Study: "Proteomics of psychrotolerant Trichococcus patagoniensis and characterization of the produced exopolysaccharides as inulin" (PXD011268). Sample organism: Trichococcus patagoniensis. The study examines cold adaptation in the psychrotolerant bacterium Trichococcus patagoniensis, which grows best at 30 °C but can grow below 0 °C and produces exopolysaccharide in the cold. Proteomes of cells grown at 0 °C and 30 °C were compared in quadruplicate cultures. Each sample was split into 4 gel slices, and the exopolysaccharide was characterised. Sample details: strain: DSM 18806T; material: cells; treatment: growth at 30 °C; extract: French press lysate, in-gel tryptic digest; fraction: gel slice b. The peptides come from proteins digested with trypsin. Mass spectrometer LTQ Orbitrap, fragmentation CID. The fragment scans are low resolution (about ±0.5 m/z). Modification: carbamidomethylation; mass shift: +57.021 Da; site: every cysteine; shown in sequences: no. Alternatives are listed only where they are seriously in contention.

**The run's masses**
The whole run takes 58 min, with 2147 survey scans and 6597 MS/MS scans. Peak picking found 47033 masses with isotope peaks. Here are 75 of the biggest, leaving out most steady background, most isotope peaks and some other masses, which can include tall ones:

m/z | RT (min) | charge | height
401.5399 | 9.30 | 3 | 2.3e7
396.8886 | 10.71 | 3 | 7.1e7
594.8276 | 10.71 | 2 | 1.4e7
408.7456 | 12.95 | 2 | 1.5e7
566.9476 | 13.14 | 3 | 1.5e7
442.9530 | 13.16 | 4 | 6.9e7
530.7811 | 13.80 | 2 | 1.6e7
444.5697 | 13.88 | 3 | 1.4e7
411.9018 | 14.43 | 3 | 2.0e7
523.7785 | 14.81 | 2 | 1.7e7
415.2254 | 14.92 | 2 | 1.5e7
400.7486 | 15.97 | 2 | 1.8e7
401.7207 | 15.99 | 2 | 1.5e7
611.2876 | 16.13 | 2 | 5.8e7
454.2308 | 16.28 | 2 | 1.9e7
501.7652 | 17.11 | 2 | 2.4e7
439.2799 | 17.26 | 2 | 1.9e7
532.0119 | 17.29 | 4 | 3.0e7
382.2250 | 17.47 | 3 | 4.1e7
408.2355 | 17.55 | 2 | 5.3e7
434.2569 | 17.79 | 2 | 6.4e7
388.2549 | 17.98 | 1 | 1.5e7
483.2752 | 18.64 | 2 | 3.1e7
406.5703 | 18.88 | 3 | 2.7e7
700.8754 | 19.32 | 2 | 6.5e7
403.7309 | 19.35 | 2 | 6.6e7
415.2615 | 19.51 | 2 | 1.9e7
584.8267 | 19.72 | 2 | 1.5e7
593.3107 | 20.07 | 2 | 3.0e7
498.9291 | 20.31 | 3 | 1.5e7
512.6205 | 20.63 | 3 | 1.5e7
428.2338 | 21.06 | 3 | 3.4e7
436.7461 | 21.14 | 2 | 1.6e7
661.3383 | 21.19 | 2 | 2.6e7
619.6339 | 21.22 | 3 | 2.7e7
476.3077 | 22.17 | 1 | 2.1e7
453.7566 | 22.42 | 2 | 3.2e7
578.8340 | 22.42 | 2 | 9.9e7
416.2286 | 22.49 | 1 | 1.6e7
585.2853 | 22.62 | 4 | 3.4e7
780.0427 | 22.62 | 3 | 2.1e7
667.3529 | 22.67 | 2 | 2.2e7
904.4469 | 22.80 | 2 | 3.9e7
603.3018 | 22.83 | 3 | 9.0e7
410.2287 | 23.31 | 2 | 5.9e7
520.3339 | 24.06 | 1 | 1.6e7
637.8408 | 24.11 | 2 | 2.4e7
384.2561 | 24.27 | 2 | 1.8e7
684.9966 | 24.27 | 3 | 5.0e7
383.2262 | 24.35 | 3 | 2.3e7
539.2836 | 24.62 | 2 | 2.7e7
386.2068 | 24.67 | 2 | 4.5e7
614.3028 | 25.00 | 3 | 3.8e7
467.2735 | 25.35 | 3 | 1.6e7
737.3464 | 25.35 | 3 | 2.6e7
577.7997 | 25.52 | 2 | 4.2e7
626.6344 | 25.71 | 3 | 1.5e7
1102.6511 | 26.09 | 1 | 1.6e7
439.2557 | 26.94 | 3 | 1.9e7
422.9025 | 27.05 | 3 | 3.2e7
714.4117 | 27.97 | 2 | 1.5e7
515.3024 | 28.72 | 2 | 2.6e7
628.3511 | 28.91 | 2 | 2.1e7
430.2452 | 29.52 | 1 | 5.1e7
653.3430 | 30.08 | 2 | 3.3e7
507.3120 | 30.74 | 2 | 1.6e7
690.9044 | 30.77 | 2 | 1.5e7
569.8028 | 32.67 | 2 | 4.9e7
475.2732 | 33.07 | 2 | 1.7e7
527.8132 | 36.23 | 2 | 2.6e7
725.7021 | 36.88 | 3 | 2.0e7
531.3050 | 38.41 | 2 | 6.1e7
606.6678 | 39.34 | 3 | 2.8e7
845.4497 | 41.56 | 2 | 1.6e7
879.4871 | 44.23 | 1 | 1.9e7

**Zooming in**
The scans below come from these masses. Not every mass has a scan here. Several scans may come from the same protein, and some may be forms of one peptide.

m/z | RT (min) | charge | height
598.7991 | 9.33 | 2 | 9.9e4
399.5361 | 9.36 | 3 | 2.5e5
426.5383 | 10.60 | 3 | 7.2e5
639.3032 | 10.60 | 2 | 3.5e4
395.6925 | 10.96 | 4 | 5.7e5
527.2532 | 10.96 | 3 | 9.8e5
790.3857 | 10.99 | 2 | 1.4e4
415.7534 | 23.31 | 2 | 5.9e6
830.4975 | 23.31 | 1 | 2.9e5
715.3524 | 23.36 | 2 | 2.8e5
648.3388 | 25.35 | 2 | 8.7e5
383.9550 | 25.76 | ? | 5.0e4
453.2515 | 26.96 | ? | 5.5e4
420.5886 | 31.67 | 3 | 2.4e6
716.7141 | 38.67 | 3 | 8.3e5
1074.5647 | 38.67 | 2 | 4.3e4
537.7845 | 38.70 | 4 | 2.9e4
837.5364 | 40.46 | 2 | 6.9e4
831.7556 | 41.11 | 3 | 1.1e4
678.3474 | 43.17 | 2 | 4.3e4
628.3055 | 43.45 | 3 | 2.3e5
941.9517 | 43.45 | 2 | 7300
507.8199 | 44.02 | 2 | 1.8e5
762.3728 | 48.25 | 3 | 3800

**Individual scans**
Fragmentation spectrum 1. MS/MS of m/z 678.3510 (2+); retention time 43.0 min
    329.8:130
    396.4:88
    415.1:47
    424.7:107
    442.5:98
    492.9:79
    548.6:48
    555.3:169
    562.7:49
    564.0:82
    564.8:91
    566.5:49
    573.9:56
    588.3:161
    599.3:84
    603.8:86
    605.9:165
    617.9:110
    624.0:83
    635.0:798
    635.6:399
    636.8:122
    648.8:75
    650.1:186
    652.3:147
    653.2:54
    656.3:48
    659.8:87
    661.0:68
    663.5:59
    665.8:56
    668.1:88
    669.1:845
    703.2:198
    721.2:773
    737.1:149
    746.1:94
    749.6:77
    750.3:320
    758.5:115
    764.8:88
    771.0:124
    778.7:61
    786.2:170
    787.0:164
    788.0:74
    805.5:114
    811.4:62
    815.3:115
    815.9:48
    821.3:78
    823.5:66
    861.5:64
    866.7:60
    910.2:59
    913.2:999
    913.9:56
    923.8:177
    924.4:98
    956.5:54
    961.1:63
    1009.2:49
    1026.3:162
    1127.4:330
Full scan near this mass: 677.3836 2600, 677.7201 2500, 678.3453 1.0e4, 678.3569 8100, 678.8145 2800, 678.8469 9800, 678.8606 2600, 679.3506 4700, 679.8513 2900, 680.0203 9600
Best match: IDTLYDPPFFK (99%)
Protein: Oligopeptide transport system ATP-binding protein (C8U37_10837, A0A2T5IKZ8)
Peak annotations: 913.2 [y7], 669.1 [precursor-H2O++], 635.0 [y5], 721.2 [b6], 1127.4 [y9], 750.3 [y6], 703.2 [b6-H2O], 1026.3 [y8], 588.3 [b5-H2O], 329.8 [b3], 415.1 [a4]

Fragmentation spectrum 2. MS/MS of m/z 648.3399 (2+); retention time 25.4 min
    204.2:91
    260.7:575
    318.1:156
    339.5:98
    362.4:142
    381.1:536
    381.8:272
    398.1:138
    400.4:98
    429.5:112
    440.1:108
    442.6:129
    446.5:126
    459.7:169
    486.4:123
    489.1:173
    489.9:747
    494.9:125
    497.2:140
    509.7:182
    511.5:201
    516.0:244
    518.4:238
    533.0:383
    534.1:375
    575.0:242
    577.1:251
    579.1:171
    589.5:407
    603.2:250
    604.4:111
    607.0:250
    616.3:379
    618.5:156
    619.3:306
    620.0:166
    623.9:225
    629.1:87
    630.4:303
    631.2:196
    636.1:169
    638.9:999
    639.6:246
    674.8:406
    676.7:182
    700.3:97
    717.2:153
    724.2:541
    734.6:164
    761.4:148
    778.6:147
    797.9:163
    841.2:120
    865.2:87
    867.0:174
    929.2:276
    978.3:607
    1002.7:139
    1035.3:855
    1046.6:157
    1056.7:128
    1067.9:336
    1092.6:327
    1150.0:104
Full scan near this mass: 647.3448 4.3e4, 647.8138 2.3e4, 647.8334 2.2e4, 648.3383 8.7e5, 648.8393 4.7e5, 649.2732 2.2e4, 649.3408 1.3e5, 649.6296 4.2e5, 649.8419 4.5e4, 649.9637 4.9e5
Best match: M(+15.99)LGPTGSGVLYGK (99%)
Protein: cysteine desulfurase (C8U37_1128, A0A2T5IIS8)
Peak annotations: 638.9 [precursor-H2O++], 1035.3 [y11], 489.9 [y10++], 978.3 [y10], 260.7 [b2], 929.2 [b10], 516.0 [b5], 579.1 [y5], 636.1 [y6], 318.1 [b3], 717.2 [b8]

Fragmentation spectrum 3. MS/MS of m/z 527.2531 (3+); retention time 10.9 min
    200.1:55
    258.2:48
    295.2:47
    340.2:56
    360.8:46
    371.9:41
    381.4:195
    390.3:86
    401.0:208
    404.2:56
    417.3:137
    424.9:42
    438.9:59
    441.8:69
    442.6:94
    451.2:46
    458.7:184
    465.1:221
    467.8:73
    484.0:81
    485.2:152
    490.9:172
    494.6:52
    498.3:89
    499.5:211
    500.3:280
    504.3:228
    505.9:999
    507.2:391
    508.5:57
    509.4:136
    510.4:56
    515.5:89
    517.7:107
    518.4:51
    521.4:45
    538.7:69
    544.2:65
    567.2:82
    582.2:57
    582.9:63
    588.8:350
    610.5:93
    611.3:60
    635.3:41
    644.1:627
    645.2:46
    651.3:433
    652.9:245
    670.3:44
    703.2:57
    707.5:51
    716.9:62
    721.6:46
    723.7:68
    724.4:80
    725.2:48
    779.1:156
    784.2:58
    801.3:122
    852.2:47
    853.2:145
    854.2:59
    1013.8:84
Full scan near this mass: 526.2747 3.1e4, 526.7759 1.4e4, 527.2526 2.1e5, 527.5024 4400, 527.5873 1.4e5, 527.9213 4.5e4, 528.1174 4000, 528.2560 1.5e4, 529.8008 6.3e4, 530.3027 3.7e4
Best match: M(+15.99)KQYPHQFSGGQR (99%)
Protein: Oligopeptide transport system ATP-binding protein (C8U37_10837, A0A2T5IKZ8)
Peak annotations: 644.1 [y11-H2O++ or y11-NH3++], 651.3 [y6], 507.2 [y9++], 588.8 [y10++], 652.9 [y11++], 504.3 [y5], 465.1 [b7++], 401.0 [b6++], 381.4 [y7-H2O++], 458.7 [y8++], 417.3 [y4], 801.3 [b6], 498.3 [y9-H2O++], 390.3 [y7++], 567.2 [b4], 538.7 [b8++], 716.9 [y12++], 582.2 [b9++], 404.2 [b3], 258.2 [b2-H2O]

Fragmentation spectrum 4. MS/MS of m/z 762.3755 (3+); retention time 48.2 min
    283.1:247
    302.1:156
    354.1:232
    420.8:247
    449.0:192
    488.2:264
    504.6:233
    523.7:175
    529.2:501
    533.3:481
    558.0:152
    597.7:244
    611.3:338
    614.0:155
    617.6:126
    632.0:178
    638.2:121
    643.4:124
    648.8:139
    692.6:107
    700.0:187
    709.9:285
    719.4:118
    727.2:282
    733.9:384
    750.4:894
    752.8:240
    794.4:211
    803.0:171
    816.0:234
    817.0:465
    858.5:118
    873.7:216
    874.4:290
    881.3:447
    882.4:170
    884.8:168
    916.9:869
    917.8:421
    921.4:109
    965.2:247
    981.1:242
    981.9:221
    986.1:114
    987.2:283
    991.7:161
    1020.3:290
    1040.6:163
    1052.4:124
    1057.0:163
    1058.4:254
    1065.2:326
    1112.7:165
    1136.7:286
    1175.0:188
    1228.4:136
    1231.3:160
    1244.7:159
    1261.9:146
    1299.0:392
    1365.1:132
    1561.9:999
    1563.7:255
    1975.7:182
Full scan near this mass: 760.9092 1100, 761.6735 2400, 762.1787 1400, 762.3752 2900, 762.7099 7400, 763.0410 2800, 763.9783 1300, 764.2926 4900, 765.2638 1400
Best match: (-17.03)-QVLEAIQHYYAFDNANIHR (95%)
Protein: cysteine desulfurase (C8U37_1128, A0A2T5IIS8)
Peak annotations: 1561.9 [b13], 916.9 [y15++], 529.2 [y9++], 533.3 [b9++], 881.3 [y14++], 1065.2 [b9], 874.4 [b15++ or a8], 816.0 [y13-H2O++], 981.9 [y16++], 1228.4 [b10], 692.6 [y11++ or y17+++]

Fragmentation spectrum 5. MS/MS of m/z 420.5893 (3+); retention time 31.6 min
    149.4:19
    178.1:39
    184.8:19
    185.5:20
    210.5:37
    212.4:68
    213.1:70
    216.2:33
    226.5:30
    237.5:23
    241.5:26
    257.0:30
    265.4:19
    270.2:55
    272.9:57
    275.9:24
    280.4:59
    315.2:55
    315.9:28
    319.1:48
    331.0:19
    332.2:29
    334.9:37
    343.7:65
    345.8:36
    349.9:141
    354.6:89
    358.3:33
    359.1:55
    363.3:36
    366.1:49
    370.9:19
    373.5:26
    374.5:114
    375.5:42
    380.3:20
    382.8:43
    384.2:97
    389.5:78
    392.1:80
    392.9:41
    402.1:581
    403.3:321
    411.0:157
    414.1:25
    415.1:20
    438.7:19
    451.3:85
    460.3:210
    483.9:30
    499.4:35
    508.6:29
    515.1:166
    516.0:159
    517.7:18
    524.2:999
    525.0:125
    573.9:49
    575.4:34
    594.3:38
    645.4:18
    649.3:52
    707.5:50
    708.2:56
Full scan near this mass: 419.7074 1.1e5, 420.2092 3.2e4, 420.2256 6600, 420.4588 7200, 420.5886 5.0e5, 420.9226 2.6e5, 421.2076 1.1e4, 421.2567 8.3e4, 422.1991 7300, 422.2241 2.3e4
Best match: none found

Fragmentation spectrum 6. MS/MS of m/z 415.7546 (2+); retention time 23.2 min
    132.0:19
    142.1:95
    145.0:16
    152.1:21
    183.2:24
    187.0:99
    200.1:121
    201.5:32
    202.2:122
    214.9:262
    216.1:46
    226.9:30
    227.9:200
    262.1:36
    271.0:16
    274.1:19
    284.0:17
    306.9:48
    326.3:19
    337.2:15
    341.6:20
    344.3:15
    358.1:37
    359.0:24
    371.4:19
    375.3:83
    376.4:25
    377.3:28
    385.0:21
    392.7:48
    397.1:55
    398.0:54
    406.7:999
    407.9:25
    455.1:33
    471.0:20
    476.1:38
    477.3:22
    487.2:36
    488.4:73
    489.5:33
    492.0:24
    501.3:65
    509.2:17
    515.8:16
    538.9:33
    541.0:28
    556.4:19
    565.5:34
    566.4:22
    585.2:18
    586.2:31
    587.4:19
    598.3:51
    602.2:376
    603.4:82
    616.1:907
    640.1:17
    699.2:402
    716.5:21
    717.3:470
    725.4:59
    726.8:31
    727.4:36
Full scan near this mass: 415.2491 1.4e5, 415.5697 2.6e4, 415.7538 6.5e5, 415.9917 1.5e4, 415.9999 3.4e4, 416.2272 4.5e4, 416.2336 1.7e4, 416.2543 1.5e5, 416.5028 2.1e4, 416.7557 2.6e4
Best match: ITEKGGLL (85%)
Protein: Oligopeptide transport system ATP-binding protein (C8U37_10837, A0A2T5IKZ8)
Peak annotations: 406.7 [precursor-H2O++], 616.1 [y6], 717.3 [y7], 699.2 [b7], 214.9 [b2], 187.0 [a2], 487.2 [y5], 455.1 [b4-NH3], 586.2 [b6]

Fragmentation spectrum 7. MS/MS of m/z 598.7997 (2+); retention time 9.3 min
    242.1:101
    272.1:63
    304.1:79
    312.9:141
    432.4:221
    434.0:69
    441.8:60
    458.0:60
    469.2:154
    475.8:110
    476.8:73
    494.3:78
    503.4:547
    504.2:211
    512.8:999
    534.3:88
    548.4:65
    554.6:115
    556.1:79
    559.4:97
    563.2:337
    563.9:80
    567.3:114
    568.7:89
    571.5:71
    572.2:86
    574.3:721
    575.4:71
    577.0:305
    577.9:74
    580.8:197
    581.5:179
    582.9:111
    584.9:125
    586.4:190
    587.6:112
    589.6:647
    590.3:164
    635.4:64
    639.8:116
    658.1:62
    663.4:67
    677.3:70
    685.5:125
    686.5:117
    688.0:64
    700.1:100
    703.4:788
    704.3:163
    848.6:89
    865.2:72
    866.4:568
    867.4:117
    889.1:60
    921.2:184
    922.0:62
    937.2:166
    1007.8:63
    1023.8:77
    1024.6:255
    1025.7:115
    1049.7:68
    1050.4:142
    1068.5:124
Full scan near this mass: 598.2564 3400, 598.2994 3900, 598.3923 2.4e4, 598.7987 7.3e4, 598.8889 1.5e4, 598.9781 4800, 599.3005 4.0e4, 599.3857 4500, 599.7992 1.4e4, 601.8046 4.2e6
Best match: ATSAYEAAREK (99%)
Protein: cysteine desulfurase (C8U37_1128, A0A2T5IIS8)
Peak annotations: 512.8 [y9++], 703.4 [y6], 574.3 [y5], 589.6 [precursor-H2O++], 866.4 [y7], 503.4 [y4], 563.2 [y10++], 1024.6 [y9], 432.4 [y3], 504.2 [y4 13C], 937.2 [y8], 704.3 [y6 13C], 469.2 [y8++], 1050.4 [b10], 867.4 [y7 13C], 1025.7 [y9 13C], 242.1 [b3-H2O], 494.3 [b5], 575.4 [y5 13C], 434.0 [y7++]

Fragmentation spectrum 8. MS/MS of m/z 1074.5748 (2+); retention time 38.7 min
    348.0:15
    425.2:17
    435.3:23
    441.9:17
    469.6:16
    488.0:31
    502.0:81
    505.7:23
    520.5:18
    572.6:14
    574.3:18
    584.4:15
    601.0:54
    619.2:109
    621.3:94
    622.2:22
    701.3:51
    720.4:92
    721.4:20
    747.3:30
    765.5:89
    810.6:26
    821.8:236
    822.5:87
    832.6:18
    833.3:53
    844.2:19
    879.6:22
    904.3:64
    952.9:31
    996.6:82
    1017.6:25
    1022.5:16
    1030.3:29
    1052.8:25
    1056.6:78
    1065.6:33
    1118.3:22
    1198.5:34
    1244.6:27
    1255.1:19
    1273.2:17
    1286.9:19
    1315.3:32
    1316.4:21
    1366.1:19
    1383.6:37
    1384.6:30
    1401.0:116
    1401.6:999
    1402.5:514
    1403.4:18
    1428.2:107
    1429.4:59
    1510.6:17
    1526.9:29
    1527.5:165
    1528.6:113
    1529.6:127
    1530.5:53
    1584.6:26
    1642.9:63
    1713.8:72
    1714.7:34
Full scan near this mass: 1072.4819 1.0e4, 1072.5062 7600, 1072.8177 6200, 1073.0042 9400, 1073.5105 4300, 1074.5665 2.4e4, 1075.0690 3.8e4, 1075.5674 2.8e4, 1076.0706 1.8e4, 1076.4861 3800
Best match: GVSFDLKPGETLAIVGESGSGK (99%)
Protein: Oligopeptide transport system ATP-binding protein (C8U37_10837, A0A2T5IKZ8)
Peak annotations: 1401.6 [y15], 1402.5 [y15 13C], 821.8 [y17++], 1527.5 [b15], 1529.6 [y16], 1528.6 [b15 13C], 619.2 [b6], 621.3 [y7], 720.4 [y8], 765.5 [y16++], 996.6 [y20++], 1713.8 [b17], 904.3 [y10], 1642.9 [y17], 601.0 [b6-H2O], 1530.5 [y16 13C], 833.3 [y9], 701.3 [y15++], 1383.6 [y15-H2O], 1714.7 [b17 13C], 1065.6 [precursor-H2O++], 488.0 [b5-H2O], 952.9 [y19++], 747.3 [b7], 1030.3 [b10], 1244.6 [b12], 1584.6 [b16], 1017.6 [y11], 435.3 [y5], 622.2 [y7 13C], 1118.3 [y12], 879.6 [y18++], 721.4 [y8 13C], 348.0 [y4]

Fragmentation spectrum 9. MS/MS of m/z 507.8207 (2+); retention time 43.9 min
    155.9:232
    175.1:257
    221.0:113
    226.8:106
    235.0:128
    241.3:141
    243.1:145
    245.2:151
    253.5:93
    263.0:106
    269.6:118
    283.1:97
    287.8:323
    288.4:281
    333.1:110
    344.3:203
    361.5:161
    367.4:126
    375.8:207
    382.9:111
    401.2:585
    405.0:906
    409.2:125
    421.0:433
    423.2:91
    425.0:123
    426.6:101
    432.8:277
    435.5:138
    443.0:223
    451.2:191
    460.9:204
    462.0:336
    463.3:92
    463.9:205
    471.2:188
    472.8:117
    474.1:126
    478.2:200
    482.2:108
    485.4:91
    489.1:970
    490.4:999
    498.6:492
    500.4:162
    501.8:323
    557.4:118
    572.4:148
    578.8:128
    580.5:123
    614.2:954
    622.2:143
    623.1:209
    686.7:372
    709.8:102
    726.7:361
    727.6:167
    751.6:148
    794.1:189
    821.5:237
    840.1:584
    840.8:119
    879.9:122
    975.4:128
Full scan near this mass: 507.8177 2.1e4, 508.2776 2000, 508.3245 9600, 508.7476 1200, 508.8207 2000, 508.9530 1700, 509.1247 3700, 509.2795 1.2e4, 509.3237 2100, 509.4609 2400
Best match: SSIINVLLR (99%)
Protein: ATP-binding cassette subfamily B protein (C8U37_10918, A0A2T5IK98)
Peak annotations: 614.2 [y5 or b6], 401.2 [y3 or b4], 498.6 [precursor-H2O++], 421.0 [y7++], 287.8 [b3 or y2], 175.1 [y1 or b2], 500.4 [y4]

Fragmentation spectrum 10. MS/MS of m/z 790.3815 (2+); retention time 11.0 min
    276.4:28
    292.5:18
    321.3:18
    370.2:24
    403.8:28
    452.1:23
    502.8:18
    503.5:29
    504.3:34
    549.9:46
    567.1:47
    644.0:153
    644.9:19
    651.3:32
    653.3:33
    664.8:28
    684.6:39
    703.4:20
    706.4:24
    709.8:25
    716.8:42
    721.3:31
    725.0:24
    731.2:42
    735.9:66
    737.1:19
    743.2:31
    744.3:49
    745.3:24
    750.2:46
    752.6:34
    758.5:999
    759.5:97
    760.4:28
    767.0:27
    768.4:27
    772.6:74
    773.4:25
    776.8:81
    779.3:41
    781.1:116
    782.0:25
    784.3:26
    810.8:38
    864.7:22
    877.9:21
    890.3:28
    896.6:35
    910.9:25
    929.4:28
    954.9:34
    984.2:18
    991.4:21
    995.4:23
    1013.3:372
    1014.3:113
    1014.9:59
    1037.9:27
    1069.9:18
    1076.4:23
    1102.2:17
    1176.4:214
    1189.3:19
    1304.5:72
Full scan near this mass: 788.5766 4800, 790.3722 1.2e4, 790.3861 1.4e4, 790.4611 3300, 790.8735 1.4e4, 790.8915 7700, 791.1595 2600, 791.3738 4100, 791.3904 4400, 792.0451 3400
Same neutral mass as scan 3, at another charge and at about the same time. Recurring here: scan 3's b4, y6 and y12++.
Best match: M(+15.99)KQYPHQFSGGQR (99%)
Protein: Oligopeptide transport system ATP-binding protein (C8U37_10837, A0A2T5IKZ8)
Peak annotations: 1013.3 [y9], 1176.4 [y10], 644.0 [y11-H2O++ or y11-NH3++], 781.1 [precursor-H2O++], 1014.3 [y9 13C], 1304.5 [y11], 567.1 [b4], 716.8 [y12++], 779.3 [y7], 651.3 [y6], 929.4 [b7], 784.3 [b6-NH3], 995.4 [y9-H2O], 1076.4 [b8]

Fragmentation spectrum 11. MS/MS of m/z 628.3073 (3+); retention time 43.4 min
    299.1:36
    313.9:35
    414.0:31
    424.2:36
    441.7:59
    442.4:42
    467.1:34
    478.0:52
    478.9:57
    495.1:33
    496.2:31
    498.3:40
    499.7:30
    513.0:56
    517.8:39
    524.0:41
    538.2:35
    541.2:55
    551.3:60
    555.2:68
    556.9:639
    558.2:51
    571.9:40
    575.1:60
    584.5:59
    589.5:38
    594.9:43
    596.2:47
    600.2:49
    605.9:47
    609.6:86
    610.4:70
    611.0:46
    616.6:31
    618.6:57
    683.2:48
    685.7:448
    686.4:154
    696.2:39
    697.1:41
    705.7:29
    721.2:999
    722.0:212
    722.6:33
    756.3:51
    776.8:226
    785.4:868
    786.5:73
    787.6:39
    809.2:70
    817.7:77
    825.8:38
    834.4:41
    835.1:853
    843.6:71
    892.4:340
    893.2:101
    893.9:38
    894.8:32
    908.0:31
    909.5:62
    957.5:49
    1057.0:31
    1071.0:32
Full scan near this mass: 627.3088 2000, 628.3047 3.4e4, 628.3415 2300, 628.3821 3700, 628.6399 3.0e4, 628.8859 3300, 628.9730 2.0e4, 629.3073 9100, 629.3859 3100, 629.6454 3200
Best match: VDVQALDADFYAFSGHK (99%)
Protein: cysteine desulfurase (C8U37_1128, A0A2T5IIS8)
Peak annotations: 721.2 [y13++], 785.4 [y14++], 835.1 [y15++], 556.9 [y15+++], 685.7 [y12++], 892.4 [y16++], 776.8 [y14-NH3++ or y14-H2O++], 809.2 [y7], 575.1 [y5], 513.0 [b5], 313.9 [b3], 495.1 [b5-H2O]

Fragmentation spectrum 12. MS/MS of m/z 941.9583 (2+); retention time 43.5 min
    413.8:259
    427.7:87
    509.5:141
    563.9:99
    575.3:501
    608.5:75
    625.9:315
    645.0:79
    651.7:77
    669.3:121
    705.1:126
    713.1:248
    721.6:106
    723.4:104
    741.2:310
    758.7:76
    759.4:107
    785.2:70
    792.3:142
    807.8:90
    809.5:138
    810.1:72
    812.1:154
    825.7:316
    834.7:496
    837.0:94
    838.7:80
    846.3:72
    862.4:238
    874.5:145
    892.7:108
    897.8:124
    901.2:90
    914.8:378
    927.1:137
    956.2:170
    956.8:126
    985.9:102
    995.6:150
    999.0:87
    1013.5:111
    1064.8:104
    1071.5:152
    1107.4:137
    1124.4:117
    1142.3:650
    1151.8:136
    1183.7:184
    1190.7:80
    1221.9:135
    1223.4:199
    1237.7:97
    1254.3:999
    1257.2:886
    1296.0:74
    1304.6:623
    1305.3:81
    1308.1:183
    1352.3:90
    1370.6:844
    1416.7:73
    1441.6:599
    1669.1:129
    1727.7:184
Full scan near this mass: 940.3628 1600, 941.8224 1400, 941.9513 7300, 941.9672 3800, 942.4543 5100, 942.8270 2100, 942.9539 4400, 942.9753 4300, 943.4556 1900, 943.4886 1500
The same neutral mass as scan 11, in a different charge state and at about the same time. Recurring here: that scan's y5, y14++ and y15++.
Best match: VDVQALDADFYAFSGHK (99%)
Protein: cysteine desulfurase (C8U37_1128, A0A2T5IIS8)
Peak annotations: 1257.2 [y11], 1370.6 [y12], 1142.3 [y10], 1441.6 [y13], 575.3 [y5], 834.7 [y15++], 825.7 [y15-H2O++], 625.9 [b6], 741.2 [b7], 713.1 [a7], 956.2 [y8], 812.1 [b8], 1071.5 [y9], 927.1 [b9], 785.2 [y14++]

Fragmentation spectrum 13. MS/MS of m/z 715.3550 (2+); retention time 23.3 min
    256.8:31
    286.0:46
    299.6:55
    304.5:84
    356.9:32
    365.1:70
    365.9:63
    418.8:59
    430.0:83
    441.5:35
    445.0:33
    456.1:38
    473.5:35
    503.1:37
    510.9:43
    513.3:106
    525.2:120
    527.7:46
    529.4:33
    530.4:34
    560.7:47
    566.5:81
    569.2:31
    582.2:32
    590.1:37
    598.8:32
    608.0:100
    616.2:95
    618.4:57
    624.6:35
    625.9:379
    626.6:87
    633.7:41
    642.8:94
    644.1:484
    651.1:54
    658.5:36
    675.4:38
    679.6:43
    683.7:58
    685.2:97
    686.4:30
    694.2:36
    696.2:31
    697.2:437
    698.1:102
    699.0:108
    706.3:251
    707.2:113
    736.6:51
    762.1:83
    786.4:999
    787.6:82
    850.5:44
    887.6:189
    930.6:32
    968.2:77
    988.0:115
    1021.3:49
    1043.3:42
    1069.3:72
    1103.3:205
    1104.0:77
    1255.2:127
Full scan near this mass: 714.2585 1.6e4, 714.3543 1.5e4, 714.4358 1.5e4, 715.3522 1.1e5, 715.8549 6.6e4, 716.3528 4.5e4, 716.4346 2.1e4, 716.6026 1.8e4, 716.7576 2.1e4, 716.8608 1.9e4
Best match: YYDTTPAGSIVSR (99%)
Protein: ATP-binding cassette subfamily B protein (C8U37_10918, A0A2T5IK98)
Peak annotations: 786.4 [y8], 644.1 [b5], 625.9 [b5-H2O], 706.3 [precursor-H2O++], 1103.3 [y11], 887.6 [y9], 525.2 [b4-H2O], 616.2 [a5], 787.6 [y8 13C], 1069.3 [b10], 618.4 [y6], 633.7 [y12++]

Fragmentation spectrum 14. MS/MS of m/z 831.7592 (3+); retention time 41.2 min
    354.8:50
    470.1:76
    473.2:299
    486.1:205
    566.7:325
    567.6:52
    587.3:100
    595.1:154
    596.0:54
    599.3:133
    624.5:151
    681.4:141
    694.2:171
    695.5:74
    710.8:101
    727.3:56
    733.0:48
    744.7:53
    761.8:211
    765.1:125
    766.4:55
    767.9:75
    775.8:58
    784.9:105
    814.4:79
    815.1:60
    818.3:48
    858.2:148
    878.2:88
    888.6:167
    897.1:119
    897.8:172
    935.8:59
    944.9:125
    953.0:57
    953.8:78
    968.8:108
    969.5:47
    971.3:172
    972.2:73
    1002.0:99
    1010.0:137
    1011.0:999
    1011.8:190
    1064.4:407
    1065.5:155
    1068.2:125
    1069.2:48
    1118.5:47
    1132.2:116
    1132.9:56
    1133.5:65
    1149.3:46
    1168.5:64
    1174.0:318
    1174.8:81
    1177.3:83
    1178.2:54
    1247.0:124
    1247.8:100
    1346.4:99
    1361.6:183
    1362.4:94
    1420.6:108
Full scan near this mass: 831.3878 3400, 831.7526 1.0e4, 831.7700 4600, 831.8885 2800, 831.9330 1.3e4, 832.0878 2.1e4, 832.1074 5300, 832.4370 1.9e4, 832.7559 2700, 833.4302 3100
Best match: IRGSEIAMIFQDPM(+15.99)TSLNPTQK (99%)
Protein: Oligopeptide transport system ATP-binding protein (C8U37_10837, A0A2T5IKZ8)
Peak annotations: 1011.0 [b18++], 566.7 [y10++], 1174.0 [b21++], 473.2 [y4], 761.8 [y13++], 486.1 [b9++], 1361.6 [b12], 897.8 [b16++], 971.3 [b9], 888.6 [y8 or b16-H2O++], 624.5 [y11++], 858.2 [b8], 681.4 [b12++], 944.9 [b17-H2O++], 587.3 [y5], 1002.0 [b18-H2O++], 953.8 [b17++], 972.2 [b9 13C], 727.3 [b7], 818.3 [y14++], 1118.5 [b10]

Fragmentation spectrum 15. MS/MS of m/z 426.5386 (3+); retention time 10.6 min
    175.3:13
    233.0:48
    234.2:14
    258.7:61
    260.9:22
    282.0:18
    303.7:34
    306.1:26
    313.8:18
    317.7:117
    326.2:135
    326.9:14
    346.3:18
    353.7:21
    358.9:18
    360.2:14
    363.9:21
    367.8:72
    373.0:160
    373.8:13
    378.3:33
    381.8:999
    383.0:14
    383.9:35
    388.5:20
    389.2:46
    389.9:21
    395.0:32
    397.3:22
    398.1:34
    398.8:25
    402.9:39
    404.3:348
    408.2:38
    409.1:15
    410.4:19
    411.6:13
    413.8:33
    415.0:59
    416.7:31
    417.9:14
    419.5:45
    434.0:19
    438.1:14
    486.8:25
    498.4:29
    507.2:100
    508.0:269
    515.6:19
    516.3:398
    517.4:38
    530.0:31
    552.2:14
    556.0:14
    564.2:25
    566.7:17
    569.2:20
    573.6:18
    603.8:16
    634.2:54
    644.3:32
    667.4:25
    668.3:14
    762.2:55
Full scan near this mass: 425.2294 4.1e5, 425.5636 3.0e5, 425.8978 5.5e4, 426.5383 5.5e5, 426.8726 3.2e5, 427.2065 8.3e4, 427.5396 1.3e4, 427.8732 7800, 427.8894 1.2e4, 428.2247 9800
Best match: AGHHCAQPLMR (99%)
Protein: cysteine desulfurase (C8U37_1128, A0A2T5IIS8)
Peak annotations: 381.8 [b7++], 516.3 [y4], 373.0 [b7-H2O++ or b7-NH3++], 317.7 [b6++], 507.2 [y8++], 762.2 [b7], 634.2 [b6], 517.4 [y4 13C], 644.3 [y5], 306.1 [y2], 486.8 [b9++]

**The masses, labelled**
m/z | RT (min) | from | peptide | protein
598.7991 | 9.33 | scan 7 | ATSAYEAAREK | cysteine desulfurase (A0A2T5IIS8)
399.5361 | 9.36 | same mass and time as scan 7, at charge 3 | ATSAYEAAREK | cysteine desulfurase (A0A2T5IIS8)
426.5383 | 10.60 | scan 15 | AGHHCAQPLMR | cysteine desulfurase (A0A2T5IIS8)
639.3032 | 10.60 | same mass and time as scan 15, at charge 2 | AGHHCAQPLMR | cysteine desulfurase (A0A2T5IIS8)
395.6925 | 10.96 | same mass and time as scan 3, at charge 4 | M(+15.99)KQYPHQFSGGQR | Oligopeptide transport system ATP-binding protein (A0A2T5IKZ8)
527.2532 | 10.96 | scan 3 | M(+15.99)KQYPHQFSGGQR | Oligopeptide transport system ATP-binding protein (A0A2T5IKZ8)
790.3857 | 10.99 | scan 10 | M(+15.99)KQYPHQFSGGQR | Oligopeptide transport system ATP-binding protein (A0A2T5IKZ8)
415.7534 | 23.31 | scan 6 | ITEKGGLL | Oligopeptide transport system ATP-binding protein (A0A2T5IKZ8)
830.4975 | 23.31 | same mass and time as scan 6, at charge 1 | ITEKGGLL | Oligopeptide transport system ATP-binding protein (A0A2T5IKZ8)
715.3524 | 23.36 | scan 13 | YYDTTPAGSIVSR | ATP-binding cassette subfamily B protein (A0A2T5IK98)
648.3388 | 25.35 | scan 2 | M(+15.99)LGPTGSGVLYGK | cysteine desulfurase (A0A2T5IIS8)
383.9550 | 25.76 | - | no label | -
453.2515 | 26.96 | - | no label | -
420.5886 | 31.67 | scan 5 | no label | -
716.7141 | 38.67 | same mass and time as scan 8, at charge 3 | GVSFDLKPGETLAIVGESGSGK | Oligopeptide transport system ATP-binding protein (A0A2T5IKZ8)
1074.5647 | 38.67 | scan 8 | GVSFDLKPGETLAIVGESGSGK | Oligopeptide transport system ATP-binding protein (A0A2T5IKZ8)
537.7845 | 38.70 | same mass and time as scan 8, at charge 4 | GVSFDLKPGETLAIVGESGSGK | Oligopeptide transport system ATP-binding protein (A0A2T5IKZ8)
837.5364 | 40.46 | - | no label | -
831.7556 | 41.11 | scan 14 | IRGSEIAMIFQDPM(+15.99)TSLNPTQK | Oligopeptide transport system ATP-binding protein (A0A2T5IKZ8)
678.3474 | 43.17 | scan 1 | IDTLYDPPFFK | Oligopeptide transport system ATP-binding protein (A0A2T5IKZ8)
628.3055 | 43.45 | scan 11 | VDVQALDADFYAFSGHK | cysteine desulfurase (A0A2T5IIS8)
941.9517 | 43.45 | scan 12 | VDVQALDADFYAFSGHK | cysteine desulfurase (A0A2T5IIS8)
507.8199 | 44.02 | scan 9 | SSIINVLLR | ATP-binding cassette subfamily B protein (A0A2T5IK98)
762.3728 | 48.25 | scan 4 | (-17.03)-QVLEAIQHYYAFDNANIHR | cysteine desulfurase (A0A2T5IIS8)

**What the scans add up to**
- Scans 1, 3, 6, 8, 10 and 14: 5 peptides of Oligopeptide transport system ATP-binding protein (C8U37_10837, A0A2T5IKZ8). These scans cover residues 26-47, 87-108, 148-160, 296-306 and 374-381 of its 381 residues.
- Scans 2, 4, 7, 11, 12 and 15: 5 peptides of cysteine desulfurase (C8U37_1128, A0A2T5IIS8). These scans cover residues 37-55, 64-74, 209-238 and 361-371 of its 411 residues.
- Scans 9 and 13: 2 peptides of ATP-binding cassette subfamily B protein (C8U37_10918, A0A2T5IK98). These scans cover residues 123-135 and 392-400 of its 591 residues.